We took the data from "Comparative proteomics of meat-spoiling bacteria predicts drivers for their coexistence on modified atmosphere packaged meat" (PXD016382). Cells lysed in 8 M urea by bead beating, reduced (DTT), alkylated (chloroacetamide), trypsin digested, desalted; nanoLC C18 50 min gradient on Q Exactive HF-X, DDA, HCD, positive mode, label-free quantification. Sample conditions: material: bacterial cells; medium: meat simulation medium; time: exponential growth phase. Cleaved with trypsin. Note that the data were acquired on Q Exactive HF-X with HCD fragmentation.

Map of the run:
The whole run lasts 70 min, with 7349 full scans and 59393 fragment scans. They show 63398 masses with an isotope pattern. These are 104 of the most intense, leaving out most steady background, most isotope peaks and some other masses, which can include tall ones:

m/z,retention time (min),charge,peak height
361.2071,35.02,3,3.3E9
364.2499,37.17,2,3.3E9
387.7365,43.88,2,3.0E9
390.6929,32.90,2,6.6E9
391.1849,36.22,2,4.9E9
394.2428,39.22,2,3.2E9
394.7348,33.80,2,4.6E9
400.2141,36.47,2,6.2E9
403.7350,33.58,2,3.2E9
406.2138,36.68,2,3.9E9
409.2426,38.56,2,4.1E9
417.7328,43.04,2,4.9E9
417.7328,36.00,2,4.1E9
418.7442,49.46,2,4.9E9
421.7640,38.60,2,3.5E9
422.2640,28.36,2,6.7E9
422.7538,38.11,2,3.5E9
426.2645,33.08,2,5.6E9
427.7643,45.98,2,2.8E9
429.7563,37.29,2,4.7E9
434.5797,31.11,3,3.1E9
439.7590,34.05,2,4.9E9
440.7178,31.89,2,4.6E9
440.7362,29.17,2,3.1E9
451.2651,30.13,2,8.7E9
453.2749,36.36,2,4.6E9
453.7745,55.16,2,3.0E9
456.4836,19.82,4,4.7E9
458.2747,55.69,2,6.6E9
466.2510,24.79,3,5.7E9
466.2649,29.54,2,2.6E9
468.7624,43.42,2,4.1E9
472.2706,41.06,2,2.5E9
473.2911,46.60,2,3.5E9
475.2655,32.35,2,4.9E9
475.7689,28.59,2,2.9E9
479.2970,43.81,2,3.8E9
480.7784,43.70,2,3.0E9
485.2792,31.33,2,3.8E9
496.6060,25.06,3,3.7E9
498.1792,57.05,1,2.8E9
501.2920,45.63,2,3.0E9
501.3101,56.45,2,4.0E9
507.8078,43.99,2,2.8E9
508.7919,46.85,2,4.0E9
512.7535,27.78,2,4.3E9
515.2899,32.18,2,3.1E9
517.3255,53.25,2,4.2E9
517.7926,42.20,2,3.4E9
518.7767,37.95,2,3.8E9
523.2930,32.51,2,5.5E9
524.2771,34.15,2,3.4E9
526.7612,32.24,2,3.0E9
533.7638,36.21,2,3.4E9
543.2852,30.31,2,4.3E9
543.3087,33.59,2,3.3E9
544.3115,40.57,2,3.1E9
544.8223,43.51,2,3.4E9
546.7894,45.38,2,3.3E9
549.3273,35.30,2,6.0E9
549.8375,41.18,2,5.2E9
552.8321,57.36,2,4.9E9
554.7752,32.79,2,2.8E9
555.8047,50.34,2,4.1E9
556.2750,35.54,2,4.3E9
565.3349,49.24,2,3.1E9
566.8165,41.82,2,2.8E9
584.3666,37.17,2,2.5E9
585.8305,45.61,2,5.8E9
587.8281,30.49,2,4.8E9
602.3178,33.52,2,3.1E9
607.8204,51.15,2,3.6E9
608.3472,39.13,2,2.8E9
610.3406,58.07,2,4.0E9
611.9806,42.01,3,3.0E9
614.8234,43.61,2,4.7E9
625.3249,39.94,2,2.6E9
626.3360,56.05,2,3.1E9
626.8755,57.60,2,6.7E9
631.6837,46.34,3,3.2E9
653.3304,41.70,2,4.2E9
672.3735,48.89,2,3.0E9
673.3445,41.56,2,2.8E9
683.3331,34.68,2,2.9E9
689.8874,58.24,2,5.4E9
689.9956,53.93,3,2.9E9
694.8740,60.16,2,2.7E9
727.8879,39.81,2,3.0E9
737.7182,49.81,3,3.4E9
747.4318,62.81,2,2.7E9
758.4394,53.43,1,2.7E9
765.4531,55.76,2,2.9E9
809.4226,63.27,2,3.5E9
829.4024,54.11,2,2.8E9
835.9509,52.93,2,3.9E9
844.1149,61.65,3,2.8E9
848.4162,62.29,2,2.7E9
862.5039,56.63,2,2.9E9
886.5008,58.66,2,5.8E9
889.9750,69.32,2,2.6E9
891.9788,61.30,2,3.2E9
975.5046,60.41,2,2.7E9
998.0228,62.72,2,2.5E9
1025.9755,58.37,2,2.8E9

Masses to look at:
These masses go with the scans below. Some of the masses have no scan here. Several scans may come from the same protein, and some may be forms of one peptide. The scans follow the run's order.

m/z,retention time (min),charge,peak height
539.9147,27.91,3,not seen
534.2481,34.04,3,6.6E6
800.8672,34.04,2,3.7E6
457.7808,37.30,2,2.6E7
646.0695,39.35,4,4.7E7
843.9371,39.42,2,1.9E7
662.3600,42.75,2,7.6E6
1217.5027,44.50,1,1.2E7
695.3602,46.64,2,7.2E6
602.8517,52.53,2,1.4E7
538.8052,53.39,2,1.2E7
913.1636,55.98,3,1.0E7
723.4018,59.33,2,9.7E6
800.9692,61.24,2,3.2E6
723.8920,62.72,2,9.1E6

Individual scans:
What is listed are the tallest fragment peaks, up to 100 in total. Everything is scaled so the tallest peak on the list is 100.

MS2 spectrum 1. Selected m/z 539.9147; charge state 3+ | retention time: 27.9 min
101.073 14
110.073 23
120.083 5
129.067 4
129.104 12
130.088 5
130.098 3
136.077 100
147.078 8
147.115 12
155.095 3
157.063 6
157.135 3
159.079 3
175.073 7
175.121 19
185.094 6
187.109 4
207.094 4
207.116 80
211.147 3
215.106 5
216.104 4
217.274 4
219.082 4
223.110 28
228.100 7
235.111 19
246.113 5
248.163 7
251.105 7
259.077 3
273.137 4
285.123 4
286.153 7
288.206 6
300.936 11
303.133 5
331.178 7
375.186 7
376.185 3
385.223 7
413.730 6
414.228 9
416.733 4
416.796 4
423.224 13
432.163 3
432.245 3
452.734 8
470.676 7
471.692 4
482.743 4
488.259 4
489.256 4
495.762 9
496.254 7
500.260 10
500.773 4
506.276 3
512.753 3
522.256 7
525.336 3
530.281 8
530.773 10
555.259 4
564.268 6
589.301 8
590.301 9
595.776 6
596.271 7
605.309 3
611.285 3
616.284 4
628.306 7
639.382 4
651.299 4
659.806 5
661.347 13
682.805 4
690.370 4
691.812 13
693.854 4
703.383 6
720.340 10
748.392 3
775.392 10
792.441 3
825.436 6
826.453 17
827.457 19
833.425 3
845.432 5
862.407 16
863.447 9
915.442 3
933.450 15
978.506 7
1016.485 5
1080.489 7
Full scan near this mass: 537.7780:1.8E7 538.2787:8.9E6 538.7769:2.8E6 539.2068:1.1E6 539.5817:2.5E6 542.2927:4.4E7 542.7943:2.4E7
Peak annotations:
imm(Q): 101.07
imm(H): 110.07
imm(F): 120.08
y1-H2O: 129.10
y1-NH3: 130.09
imm(Y): 136.08
y1: 147.12
a2: 207.12
b2: 235.11
y2: 248.16
internal SSQ-H2O: 285.12
internal SSQ: 303.13
y3: 385.22
y10-H2O^2: 595.78
y10-NH3^2: 596.27
y5-NH3: 611.29
y5: 628.31
y12-H2O^2: 682.81
y12^2: 691.81
y7: 862.41
y8-H2O: 915.44
y8: 933.45
y9-CH4SO: 1016.49
y9: 1080.49
Proposed peptides:
1. AYSSQM(ox)ASFQDHTK via the M+1 peak	near certain, 99%
From: Peptidoglycan hydrolase (C122C_0665, A0ABM9V161)

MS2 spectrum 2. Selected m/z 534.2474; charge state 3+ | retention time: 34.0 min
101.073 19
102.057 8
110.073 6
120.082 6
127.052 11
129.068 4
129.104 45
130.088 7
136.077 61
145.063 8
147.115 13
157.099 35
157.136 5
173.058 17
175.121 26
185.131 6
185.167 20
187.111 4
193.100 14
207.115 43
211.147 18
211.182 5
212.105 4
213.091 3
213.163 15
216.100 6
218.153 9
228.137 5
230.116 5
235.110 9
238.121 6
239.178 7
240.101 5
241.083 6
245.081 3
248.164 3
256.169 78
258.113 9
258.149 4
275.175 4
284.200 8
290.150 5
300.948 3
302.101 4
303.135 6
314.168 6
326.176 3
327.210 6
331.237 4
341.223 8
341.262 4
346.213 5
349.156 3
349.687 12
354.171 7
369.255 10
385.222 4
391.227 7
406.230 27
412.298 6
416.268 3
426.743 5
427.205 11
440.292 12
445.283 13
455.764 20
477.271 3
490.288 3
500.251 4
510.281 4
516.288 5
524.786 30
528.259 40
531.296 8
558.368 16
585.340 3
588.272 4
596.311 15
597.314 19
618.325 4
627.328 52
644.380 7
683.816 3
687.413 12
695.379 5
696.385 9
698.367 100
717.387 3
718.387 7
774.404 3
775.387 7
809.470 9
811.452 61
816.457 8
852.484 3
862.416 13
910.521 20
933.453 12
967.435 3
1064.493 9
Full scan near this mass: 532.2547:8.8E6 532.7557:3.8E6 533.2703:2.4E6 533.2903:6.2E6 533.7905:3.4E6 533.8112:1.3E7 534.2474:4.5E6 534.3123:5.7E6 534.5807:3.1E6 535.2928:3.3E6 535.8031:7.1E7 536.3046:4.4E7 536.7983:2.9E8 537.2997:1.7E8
Peak annotations:
imm(Q): 101.07
imm(H): 110.07
imm(F): 120.08
y1-H2O: 129.10
y1-NH3: 130.09
imm(Y): 136.08
y1: 147.12
a2: 207.12
b2: 235.11
y2: 248.16
y3: 385.22
y4: 500.25
y10-NH3^2: 588.27
y12^2: 683.82
y6: 775.39
y7: 862.42
y8: 933.45
y9: 1064.49
Proposed peptides:
1. AYSSQMASFQDHTK	near certain, 99%
From: Peptidoglycan hydrolase (C122C_0665, A0ABM9V161)
Further peaks fit a co-eluting peptide: GVVLAVTHDR (2+, m/z 533.81): b2 157.10, y1 175.12, b3 256.17, y2 290.15, b4 369.26, b5 440.29, y4 528.26, y5 627.33, y6 698.37, y7 811.45, y8 910.52

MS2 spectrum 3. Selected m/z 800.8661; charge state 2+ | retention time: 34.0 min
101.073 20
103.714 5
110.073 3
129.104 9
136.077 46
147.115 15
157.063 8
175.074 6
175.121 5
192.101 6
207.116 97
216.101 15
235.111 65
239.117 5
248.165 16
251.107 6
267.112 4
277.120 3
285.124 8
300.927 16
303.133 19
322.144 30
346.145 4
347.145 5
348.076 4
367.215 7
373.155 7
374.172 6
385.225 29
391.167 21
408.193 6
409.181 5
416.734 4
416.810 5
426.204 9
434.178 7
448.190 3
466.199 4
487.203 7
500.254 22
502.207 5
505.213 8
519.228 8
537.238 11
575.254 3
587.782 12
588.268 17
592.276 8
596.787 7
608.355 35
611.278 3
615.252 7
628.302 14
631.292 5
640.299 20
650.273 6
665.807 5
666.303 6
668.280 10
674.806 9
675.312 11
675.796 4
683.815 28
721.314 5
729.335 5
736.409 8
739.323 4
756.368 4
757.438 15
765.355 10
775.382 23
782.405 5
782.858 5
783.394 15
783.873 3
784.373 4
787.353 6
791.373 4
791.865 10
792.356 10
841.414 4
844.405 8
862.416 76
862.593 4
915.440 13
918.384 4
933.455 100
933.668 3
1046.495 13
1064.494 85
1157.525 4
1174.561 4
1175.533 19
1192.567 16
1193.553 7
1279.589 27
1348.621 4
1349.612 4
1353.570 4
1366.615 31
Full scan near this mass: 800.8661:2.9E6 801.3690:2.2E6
Same neutral mass as scan 2, at another charge and at about the same time. The peaks in common include that scan's y2, y3, y4, y6, y7, y8, y9 and y12^2.
Peak annotations:
imm(Q): 101.07
imm(H): 110.07
y1-H2O: 129.10
imm(Y): 136.08
y1: 147.12
internal SS-H2O: 157.06
internal SS: 175.07
a2: 207.12
internal SQ: 216.10
b2: 235.11
internal HT: 239.12
y2: 248.17
internal YS: 251.11
internal SSQ-H2O: 285.12
internal SSQ: 303.13
b3: 322.14
internal SQM: 347.15
y3-H2O: 367.22
y3: 385.23
b4-H2O: 391.17
b4: 409.18
internal SSQM: 434.18
internal YSSQ: 466.20
y4: 500.25
b5-H2O: 519.23
b5: 537.24
y10-H2O^2: 587.78
y10-NH3^2: 588.27
y10^2: 596.79
y11-H2O^2: 631.29
y11^2: 640.30
b6-H2O: 650.27
b6: 668.28
y12-H2O^2: 674.81
y12-H2O^2 M+1: 675.31
y12^2: 683.82
b7-H2O: 721.31
b7: 739.32
y13^2: 765.36
y6: 775.38
p-H2O^2: 791.87
p-NH3^2: 792.36
y7-H2O: 844.41
y7: 862.42
y8-H2O: 915.44
y8: 933.46
y9-H2O: 1046.50
y9: 1064.49
y10-NH3: 1175.53
y10: 1192.57
y11: 1279.59
y12-H2O: 1348.62
b12: 1353.57
y12: 1366.62
Proposed peptides:
1. AYSSQMASFQDHTK	near certain, 99%
From: Peptidoglycan hydrolase (C122C_0665, A0ABM9V161)

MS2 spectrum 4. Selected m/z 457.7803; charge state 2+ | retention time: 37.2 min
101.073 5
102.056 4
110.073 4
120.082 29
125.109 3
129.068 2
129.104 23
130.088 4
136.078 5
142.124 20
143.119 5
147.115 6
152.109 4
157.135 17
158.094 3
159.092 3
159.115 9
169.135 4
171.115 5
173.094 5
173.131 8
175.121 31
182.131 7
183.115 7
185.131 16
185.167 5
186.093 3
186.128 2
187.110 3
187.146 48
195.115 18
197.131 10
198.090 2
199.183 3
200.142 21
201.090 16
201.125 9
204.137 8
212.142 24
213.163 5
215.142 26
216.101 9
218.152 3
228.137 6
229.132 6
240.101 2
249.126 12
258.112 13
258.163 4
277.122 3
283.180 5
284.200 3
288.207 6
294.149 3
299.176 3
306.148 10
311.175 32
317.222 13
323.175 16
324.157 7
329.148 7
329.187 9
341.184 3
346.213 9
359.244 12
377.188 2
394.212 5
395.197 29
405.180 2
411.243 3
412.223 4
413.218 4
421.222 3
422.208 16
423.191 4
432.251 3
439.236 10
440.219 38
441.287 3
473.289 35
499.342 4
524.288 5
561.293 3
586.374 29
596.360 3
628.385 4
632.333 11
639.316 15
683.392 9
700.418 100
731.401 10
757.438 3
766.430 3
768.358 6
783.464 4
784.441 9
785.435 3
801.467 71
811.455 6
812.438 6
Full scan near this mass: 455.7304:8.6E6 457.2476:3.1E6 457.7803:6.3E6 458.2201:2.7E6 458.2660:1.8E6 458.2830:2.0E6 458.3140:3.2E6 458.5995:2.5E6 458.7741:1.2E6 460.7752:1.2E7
Peak annotations:
y1-NH3: 158.09
y1: 175.12
a2: 187.15
b2-H2O: 197.13
b2: 215.14
y2: 288.21
internal LNA: 299.18
b3-H2O: 311.18
b3: 329.19
y3: 359.24
internal NLNA: 413.22
y4: 473.29
y5: 586.37
y6-NH3: 683.39
y6: 700.42
y7-H2O: 783.46
y7-NH3: 784.44
y7: 801.47
Proposed peptides:
1. ITNLNAIR	near certain, 99%
From: Peptidoglycan hydrolase (C122C_0665, A0ABM9V161)

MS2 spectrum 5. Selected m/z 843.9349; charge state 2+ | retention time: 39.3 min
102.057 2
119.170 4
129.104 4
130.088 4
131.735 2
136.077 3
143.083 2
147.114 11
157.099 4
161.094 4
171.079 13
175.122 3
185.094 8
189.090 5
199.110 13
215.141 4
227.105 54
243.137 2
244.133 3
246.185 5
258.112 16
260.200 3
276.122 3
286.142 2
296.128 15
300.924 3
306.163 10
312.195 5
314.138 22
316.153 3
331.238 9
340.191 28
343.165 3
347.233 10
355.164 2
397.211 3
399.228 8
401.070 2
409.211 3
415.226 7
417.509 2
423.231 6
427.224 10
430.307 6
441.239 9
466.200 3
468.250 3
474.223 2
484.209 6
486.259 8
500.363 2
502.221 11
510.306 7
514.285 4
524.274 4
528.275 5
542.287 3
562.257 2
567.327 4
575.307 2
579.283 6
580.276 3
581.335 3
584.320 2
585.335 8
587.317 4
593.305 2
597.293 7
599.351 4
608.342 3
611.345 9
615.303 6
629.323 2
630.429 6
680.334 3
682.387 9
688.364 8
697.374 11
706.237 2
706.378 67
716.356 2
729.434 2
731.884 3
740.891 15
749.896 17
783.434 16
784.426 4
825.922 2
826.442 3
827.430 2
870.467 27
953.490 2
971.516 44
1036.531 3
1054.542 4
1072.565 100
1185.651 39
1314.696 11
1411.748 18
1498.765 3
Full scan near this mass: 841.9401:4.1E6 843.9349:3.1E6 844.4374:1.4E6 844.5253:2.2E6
Peak annotations:
imm(E): 102.06
y1-H2O: 129.10
y1-NH3: 130.09
imm(Y): 136.08
y1: 147.11
internal SP-CO: 157.10
a2: 161.09
b2-H2O: 171.08
internal SP: 185.09
b2: 189.09
internal PE-CO: 199.11
internal IT: 215.14
internal PE: 227.11
internal EI: 243.14
y2: 246.19
b3-H2O: 258.11
b3: 276.12
internal SPE-H2O: 296.13
internal SPE: 314.14
internal PEI: 340.19
y3: 347.23
b4-H2O: 355.16
y8-NH3^2: 427.22
internal PEIT: 441.24
a5: 474.22
b5-H2O: 484.21
y9^2: 486.26
b5: 502.22
y10-NH3^2: 528.28
internal PEITT: 542.29
y11-H2O^2: 584.32
b6-H2O: 597.29
y5: 611.35
b6: 615.30
internal PEITTS: 629.32
y6: 682.39
a7: 688.36
y13-H2O^2: 697.37
y13^2: 706.38
b7: 716.36
y14-H2O^2: 740.89
y14^2: 749.90
y7: 783.43
y8: 870.47
y9: 971.52
y10: 1072.57
y11: 1185.65
y12: 1314.70
y13: 1411.75
Proposed peptides:
1. TSSPEITTSTATYTVK	near certain, 99%
From: Peptidoglycan hydrolase (C122C_0665, A0ABM9V161)

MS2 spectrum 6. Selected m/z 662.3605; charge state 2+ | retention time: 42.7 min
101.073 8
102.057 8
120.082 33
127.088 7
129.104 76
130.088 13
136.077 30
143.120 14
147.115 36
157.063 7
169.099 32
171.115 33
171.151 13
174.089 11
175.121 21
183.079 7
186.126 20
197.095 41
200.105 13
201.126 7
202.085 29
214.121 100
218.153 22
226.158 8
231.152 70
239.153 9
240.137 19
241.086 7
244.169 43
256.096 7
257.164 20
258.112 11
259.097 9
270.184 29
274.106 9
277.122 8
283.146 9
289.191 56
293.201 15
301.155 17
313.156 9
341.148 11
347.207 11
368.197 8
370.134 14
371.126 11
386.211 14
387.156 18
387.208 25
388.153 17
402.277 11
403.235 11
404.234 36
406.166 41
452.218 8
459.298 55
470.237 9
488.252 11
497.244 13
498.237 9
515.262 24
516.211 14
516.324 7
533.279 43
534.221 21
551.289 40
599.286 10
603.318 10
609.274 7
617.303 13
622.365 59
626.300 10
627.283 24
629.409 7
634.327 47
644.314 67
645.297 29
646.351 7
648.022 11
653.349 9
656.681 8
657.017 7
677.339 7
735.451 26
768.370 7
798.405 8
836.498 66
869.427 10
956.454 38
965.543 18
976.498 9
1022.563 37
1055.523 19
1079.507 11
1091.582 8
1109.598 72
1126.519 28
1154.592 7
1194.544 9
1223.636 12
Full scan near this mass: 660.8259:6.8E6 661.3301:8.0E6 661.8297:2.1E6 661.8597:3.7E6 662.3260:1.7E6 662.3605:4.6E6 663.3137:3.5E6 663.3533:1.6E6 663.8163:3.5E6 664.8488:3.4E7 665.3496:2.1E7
Peak annotations:
imm(E): 102.06
y1-H2O: 129.10
y1-NH3: 130.09
imm(Y): 136.08
y1: 147.12
a2: 186.13
b2-NH3: 197.10
y2-NH3: 201.13
b2: 214.12
y2: 218.15
internal SGE-H2O: 256.10
internal SGE: 274.11
b3-H2O: 283.15
y3: 289.19
b3: 301.16
b4-NH3: 341.15
internal NSGE: 388.15
y4: 402.28
y5: 459.30
y12-H2O^2: 603.32
y6: 622.37
p-NH3^2: 653.35
y7: 735.45
y8: 836.50
y9: 965.54
y10: 1022.56
y11-H2O: 1091.58
y11: 1109.60
y12: 1223.64
Proposed peptides:
1. VNSGETLYGIAAK via the M+1 peak	near certain, 99%
From: Peptidoglycan hydrolase (C122C_0665, A0ABM9V161)

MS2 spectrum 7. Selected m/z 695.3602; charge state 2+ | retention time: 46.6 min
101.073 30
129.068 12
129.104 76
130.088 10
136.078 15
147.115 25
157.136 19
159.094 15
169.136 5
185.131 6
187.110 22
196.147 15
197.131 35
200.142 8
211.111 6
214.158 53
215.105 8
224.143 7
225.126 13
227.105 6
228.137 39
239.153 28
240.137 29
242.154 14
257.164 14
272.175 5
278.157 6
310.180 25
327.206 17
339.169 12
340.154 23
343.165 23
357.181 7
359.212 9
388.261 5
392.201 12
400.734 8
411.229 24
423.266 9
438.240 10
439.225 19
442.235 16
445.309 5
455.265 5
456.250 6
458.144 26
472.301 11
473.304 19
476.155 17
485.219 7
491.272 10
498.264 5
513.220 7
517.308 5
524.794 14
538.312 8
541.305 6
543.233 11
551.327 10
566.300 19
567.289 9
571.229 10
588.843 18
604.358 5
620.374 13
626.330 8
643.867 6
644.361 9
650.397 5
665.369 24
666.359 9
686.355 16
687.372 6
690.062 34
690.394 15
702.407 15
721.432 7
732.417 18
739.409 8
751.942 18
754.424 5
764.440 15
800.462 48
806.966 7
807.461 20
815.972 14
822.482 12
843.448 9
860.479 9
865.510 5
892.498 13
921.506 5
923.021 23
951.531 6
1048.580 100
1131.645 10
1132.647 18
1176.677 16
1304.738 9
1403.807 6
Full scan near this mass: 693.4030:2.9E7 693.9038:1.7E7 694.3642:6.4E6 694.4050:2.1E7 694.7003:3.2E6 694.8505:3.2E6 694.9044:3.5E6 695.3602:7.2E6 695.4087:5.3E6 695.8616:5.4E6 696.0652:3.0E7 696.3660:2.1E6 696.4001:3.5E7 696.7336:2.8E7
Peak annotations:
a1: 101.07
y1-H2O: 129.10
y1-NH3: 130.09
y1: 147.12
imm(W): 159.09
y2: 278.16
y3: 392.20
y4: 491.27
b5-NH3: 513.22
y5: 604.36
p-H2O^2: 686.36
y7: 732.42
y8-NH3: 843.45
y8: 860.48
Proposed peptides:
1. QGTGWQGAIVNMK	very likely, 90%
From: Peptidoglycan hydrolase (C122C_0665, A0ABM9V161)
Further peaks fit a co-eluting peptide: QIDVQVVQKPETAVQLYK (3+, m/z 696.07): b2 242.15, y2 310.18, b3 357.18, y3 423.27, b4 456.25, y4 551.33, y5 650.40, y6 721.43, y7 822.48, y8 951.53, y9 1048.58, y10 1176.68, y11 1304.74, y12 1403.81

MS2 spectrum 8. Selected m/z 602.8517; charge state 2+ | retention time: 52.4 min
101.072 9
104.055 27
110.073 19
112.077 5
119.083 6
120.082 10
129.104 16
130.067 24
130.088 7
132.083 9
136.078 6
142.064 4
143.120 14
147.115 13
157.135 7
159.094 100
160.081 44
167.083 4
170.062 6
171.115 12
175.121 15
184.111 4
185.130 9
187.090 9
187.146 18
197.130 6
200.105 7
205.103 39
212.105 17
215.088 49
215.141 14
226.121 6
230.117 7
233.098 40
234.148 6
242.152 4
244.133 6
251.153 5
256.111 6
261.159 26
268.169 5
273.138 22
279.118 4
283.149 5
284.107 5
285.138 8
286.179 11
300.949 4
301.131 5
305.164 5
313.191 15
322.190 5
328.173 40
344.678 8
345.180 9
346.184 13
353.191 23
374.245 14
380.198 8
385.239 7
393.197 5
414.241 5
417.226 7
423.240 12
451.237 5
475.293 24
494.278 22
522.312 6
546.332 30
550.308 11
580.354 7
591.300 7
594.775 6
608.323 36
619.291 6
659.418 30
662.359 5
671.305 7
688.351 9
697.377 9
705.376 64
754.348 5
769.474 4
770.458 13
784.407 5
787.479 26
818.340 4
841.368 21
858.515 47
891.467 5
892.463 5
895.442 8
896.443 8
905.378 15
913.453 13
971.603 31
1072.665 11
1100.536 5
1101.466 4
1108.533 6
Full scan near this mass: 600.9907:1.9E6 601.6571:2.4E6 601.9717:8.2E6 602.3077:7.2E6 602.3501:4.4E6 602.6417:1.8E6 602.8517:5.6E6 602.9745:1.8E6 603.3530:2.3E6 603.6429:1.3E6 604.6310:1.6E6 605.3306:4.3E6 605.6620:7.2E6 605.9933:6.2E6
Peak annotations:
imm(Q): 101.07
imm(M): 104.06
y1-H2O: 129.10
y1-NH3: 130.09
y1: 147.12
a2: 205.10
b2-H2O: 215.09
b2: 233.10
y2-NH3: 244.13
y2: 261.16
internal TLA-H2O: 268.17
internal TLA: 286.18
internal LAQ: 313.19
b3-H2O: 328.17
b3: 346.18
y3: 374.25
y7-H2O^2: 385.24
internal TLAQ: 414.24
b4: 417.23
y4: 475.29
y5: 546.33
y6: 659.42
y7-H2O: 769.47
y7-NH3: 770.46
y7: 787.48
y8: 858.52
y9: 971.60
Proposed peptides:
1. MTLAQLATLNK via the M+1 peak	near certain, 99%
From: Peptidoglycan hydrolase (C122C_0665, A0ABM9V161)

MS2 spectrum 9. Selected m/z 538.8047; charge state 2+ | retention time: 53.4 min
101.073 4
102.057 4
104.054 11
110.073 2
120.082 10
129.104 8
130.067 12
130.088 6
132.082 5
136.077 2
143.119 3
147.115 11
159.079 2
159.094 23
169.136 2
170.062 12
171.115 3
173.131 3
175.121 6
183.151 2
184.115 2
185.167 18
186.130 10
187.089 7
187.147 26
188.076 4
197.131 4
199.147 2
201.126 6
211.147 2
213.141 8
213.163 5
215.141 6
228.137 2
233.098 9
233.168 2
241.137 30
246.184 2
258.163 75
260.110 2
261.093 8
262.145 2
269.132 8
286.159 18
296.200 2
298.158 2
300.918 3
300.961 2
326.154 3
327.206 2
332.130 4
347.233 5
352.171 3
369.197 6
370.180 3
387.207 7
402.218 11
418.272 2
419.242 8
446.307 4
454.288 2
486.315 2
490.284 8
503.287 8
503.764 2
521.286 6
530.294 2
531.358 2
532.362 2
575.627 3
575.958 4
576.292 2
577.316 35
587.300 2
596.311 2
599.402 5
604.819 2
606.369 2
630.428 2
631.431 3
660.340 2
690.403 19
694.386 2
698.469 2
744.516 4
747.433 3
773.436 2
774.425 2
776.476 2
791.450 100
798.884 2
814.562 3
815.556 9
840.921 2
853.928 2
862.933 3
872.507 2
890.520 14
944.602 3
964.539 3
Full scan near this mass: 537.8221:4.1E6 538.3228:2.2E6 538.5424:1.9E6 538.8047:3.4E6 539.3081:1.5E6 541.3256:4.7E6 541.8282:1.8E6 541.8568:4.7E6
Peak annotations:
imm(F): 120.08
internal SA: 159.08
imm(W): 159.09
internal VT-CO: 173.13
y1: 175.12
internal TI-CO: 187.15
internal TI-H2O: 197.13
internal VT: 201.13
internal TI: 215.14
a2: 258.16
b2: 286.16
b3-H2O: 369.20
b3: 387.21
y3-NH3: 402.22
y3: 419.24
y4: 490.28
p-NH3^2: 530.29
y5: 577.32
y6: 690.40
y7-H2O: 773.44
y7-NH3: 774.43
y7: 791.45
y8-H2O: 872.51
y8: 890.52
Proposed peptides:
1. WVTISAPFR	near certain, 99%
From: Peptidoglycan hydrolase (C122C_0665, A0ABM9V161)
Further peaks fit a co-eluting peptide: MEALVLTGIK (2+, m/z 537.82): y1 147.12, b2 261.09, b3 332.13, y4 418.27, y5 531.36, y6 630.43

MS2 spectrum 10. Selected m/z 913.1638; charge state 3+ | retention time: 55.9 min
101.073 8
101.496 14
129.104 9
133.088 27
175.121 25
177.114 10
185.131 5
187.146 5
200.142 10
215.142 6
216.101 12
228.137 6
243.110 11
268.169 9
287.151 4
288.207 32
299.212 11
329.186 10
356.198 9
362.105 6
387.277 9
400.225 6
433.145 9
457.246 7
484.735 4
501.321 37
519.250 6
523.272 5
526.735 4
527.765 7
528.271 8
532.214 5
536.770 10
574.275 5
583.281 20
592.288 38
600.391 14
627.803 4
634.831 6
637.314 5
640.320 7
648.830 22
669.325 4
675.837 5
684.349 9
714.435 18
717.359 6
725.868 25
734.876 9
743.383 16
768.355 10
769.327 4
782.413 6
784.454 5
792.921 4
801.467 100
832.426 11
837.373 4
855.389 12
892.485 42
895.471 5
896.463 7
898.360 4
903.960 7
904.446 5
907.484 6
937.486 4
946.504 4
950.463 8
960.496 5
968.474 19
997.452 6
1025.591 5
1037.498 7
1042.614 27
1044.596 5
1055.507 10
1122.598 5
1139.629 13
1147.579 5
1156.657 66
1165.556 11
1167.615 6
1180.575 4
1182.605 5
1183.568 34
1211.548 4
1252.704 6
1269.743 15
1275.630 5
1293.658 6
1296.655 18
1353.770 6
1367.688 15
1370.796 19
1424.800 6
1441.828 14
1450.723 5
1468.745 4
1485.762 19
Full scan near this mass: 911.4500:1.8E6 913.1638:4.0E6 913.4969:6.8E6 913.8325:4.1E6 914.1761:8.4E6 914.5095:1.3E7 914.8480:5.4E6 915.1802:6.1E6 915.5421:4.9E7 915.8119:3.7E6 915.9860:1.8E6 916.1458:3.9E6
Peak annotations:
imm(Q): 101.07
y1: 175.12
b2: 185.13
internal TL-CO: 187.15
internal LN-CO: 200.14
internal TL: 215.14
internal SQ: 216.10
internal LN: 228.14
internal NQ: 243.11
y2: 288.21
internal LSQ: 329.19
internal LNQ: 356.20
y3: 387.28
internal SQIA: 400.23
internal TLNQ: 457.25
y4: 501.32
b10-H2O^2: 519.25
b5: 523.27
b11-H2O^2: 583.28
b11^2: 592.29
y5: 600.39
b6: 637.31
b12-NH3^2: 640.32
b12^2: 648.83
b13-NH3^2: 675.84
b13^2: 684.35
y6: 714.44
b14-H2O^2: 725.87
b14^2: 734.88
b7: 768.36
b15-H2O^2: 782.41
y7: 801.47
b8-H2O: 837.37
b8: 855.39
b17-NH3^2: 903.96
p-NH3^3: 907.48
b9-H2O: 950.46
b18-NH3^2: 960.50
b9: 968.47
y9-NH3: 1025.59
b10-H2O: 1037.50
y9: 1042.61
b10: 1055.51
y10-NH3: 1139.63
y10: 1156.66
b11-H2O: 1165.56
b11: 1183.57
y11: 1269.74
b12: 1296.66
y12-NH3: 1353.77
b13: 1367.69
y12: 1370.80
y13-NH3: 1424.80
y13: 1441.83
b14-H2O: 1450.72
b14: 1468.75
Proposed peptides:
1. IASNHNMSLSQIATLNQISNVNVLR	near certain, 99%
From: Peptidoglycan hydrolase (C122C_0665, A0ABM9V161)

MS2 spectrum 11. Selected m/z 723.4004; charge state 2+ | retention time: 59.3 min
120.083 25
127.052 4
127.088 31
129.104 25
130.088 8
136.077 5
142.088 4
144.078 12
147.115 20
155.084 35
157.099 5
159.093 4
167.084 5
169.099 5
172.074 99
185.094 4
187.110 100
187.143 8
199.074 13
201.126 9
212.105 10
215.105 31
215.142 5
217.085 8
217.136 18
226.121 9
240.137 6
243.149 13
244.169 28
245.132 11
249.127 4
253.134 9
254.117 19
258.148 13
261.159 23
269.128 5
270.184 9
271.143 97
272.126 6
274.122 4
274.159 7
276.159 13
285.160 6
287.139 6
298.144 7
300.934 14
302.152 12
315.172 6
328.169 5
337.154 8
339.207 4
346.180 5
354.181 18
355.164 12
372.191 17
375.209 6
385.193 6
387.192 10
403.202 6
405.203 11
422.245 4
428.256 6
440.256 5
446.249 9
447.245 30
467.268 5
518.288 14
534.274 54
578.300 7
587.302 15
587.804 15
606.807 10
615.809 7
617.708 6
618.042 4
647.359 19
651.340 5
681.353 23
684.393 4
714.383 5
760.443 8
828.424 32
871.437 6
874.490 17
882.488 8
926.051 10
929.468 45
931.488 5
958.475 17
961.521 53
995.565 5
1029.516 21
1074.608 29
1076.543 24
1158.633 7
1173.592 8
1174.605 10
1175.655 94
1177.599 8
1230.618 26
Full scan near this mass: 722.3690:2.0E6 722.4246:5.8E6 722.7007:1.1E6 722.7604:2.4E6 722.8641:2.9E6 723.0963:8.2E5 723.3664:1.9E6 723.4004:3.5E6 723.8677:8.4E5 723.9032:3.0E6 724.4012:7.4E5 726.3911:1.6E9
Peak annotations:
y1-H2O: 129.10
y1-NH3: 130.09
a2: 144.08
y1: 147.12
imm(W): 159.09
b2: 172.07
internal GVT-H2O: 240.14
a3: 243.15
b3-H2O: 253.13
b3-NH3: 254.12
internal GVT: 258.15
y2: 261.16
b3: 271.14
internal LSN: 315.17
b4-H2O: 354.18
b4-NH3: 355.16
b4: 372.19
internal LSNL: 428.26
y3: 447.25
b5-H2O: 467.27
y4: 534.27
y5: 647.36
y6: 760.44
y7: 874.49
y8: 961.52
y9: 1074.61
y10-NH3: 1158.63
y10: 1175.66
Proposed peptides:
1. NGVTLSNLLSWNK	near certain, 99%
From: Peptidoglycan hydrolase (C122C_0665, A0ABM9V161)

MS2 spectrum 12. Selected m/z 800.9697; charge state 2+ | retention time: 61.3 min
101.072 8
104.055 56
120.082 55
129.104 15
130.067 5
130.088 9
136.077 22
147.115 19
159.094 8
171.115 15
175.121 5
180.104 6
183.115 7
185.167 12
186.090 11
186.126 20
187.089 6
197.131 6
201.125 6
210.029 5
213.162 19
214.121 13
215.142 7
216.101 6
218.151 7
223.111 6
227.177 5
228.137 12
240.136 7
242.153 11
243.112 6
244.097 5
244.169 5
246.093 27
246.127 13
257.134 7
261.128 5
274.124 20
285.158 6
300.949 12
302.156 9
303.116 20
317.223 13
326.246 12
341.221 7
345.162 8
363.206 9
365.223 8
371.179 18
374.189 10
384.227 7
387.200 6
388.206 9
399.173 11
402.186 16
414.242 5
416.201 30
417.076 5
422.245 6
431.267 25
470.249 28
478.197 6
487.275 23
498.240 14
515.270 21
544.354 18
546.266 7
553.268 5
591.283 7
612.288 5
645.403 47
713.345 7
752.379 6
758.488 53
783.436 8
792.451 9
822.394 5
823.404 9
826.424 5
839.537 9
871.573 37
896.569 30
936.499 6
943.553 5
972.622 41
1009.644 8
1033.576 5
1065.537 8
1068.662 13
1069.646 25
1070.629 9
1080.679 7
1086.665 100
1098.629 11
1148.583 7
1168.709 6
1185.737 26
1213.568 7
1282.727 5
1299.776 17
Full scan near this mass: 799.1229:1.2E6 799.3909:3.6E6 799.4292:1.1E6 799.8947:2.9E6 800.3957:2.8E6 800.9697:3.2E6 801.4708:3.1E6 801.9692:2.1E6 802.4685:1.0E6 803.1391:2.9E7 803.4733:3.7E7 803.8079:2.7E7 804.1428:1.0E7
Peak annotations:
imm(M): 104.06
y1-H2O: 129.10
y1-NH3: 130.09
y1: 147.12
b2: 171.12
internal NV-CO: 186.13
internal TL-H2O: 197.13
internal NV: 214.12
internal TL: 215.14
internal NT: 216.10
internal LL: 227.18
internal LN: 228.14
internal MN: 246.09
internal LNG: 285.16
b3: 302.16
internal GMN: 303.12
y3: 317.22
internal MNV: 345.16
a4: 388.21
b4-NH3: 399.17
internal GMNV: 402.19
y4-NH3: 414.24
b4: 416.20
y4: 431.27
a5: 487.28
b5-NH3: 498.24
b5: 515.27
y5: 544.35
b6-NH3: 612.29
y6: 645.40
b7-NH3: 713.35
y7: 758.49
p-NH3^2: 792.45
b8-NH3: 826.42
y8: 871.57
y9: 972.62
y10-H2O: 1068.66
y10-NH3: 1069.65
y10: 1086.67
y11-NH3: 1168.71
y11: 1185.74
y12: 1299.78
Proposed peptides:
1. LGMNVNTLLTLNGLK	near certain, 99%
From: Peptidoglycan hydrolase (C122C_0665, A0ABM9V161)

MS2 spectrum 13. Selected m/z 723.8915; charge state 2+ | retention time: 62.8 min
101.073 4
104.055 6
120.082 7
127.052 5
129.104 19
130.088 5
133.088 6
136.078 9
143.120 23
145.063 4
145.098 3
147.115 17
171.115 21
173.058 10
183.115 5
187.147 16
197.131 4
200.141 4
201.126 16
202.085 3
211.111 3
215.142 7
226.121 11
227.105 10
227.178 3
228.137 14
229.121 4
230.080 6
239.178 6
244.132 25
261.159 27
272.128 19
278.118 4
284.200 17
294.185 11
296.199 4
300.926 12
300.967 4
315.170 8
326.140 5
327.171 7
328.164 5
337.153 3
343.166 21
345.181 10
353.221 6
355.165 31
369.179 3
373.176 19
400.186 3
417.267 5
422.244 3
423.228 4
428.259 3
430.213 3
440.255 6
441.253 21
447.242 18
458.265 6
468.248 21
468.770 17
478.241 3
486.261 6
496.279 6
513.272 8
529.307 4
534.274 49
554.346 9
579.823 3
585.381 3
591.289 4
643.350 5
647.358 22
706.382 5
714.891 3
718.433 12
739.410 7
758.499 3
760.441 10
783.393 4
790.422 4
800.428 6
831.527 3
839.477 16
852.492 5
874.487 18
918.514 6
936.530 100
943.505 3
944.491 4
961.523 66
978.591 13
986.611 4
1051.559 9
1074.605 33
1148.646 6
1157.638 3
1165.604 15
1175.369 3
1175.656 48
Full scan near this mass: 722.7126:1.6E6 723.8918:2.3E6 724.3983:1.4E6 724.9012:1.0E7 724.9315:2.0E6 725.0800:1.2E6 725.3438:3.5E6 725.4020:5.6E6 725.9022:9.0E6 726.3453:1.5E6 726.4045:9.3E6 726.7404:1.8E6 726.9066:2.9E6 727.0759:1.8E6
Against scan 11, the neutral mass is about 0.98 Da heavier. The peaks in common include that scan's y3, y4, y5, y6, y7, y8, y9 and y10. Shifted by that mass: that scan's b2 to 173.06, b3 to 272.13, b4 to 373.18.
Peak annotations:
y1-H2O: 129.10
y1-NH3: 130.09
a2: 145.06
y1: 147.12
b2: 173.06
internal VT-H2O: 183.12
internal TL-CO: 187.15
internal TL-H2O: 197.13
internal NL-CO: 200.14
internal VT: 201.13
internal SN: 202.09
internal TL: 215.14
internal LL: 227.18
internal NL: 228.14
a3: 244.13
y2: 261.16
b3: 272.13
internal LSN: 315.17
a4: 345.18
b4-H2O: 355.17
b4: 373.18
internal LSNL: 428.26
y3-NH3: 430.21
y3: 447.24
a5: 458.27
b5-H2O: 468.25
b5: 486.26
y4: 534.27
y10-NH3^2: 579.82
y5: 647.36
p-H2O^2: 714.89
y6: 760.44
b8-NH3: 783.39
b8: 800.43
y7: 874.49
y8-H2O: 943.51
y8-NH3: 944.49
y8: 961.52
y9: 1074.61
y10-H2O: 1157.64
y10: 1175.66
Proposed peptides:
1. N(deam)GVTLSNLLSWNK	near certain, 99%
From: Peptidoglycan hydrolase (C122C_0665, A0ABM9V161)

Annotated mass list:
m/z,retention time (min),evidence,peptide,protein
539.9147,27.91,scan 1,AYSSQM(ox)ASFQDHTK via the M+1 peak,Peptidoglycan hydrolase (A0ABM9V161)
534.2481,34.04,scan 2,AYSSQMASFQDHTK,Peptidoglycan hydrolase (A0ABM9V161)
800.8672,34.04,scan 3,AYSSQMASFQDHTK,Peptidoglycan hydrolase (A0ABM9V161)
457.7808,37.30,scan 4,ITNLNAIR,Peptidoglycan hydrolase (A0ABM9V161)
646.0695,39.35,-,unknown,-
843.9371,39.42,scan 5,TSSPEITTSTATYTVK,Peptidoglycan hydrolase (A0ABM9V161)
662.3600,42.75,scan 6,VNSGETLYGIAAK via the M+1 peak,Peptidoglycan hydrolase (A0ABM9V161)
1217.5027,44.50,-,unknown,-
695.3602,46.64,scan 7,QGTGWQGAIVNMK,Peptidoglycan hydrolase (A0ABM9V161)
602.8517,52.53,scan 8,MTLAQLATLNK via the M+1 peak,Peptidoglycan hydrolase (A0ABM9V161)
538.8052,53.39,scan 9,WVTISAPFR,Peptidoglycan hydrolase (A0ABM9V161)
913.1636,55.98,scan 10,IASNHNMSLSQIATLNQISNVNVLR,Peptidoglycan hydrolase (A0ABM9V161)
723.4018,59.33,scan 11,NGVTLSNLLSWNK,Peptidoglycan hydrolase (A0ABM9V161)
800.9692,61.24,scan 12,LGMNVNTLLTLNGLK,Peptidoglycan hydrolase (A0ABM9V161)
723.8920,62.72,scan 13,N(deam)GVTLSNLLSWNK,Peptidoglycan hydrolase (A0ABM9V161)

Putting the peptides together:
- Scans 1, 2, 3, 4, 5, 6, 7, 8, 9, 10, 11, 12 and 13: 10 peptides of Peptidoglycan hydrolase (C122C_0665, A0ABM9V161). These scans cover residues 102-126, 147-162, 176-186, 254-261, 308-320, 364-391, 489-501 and 510-532 of its 586 residues.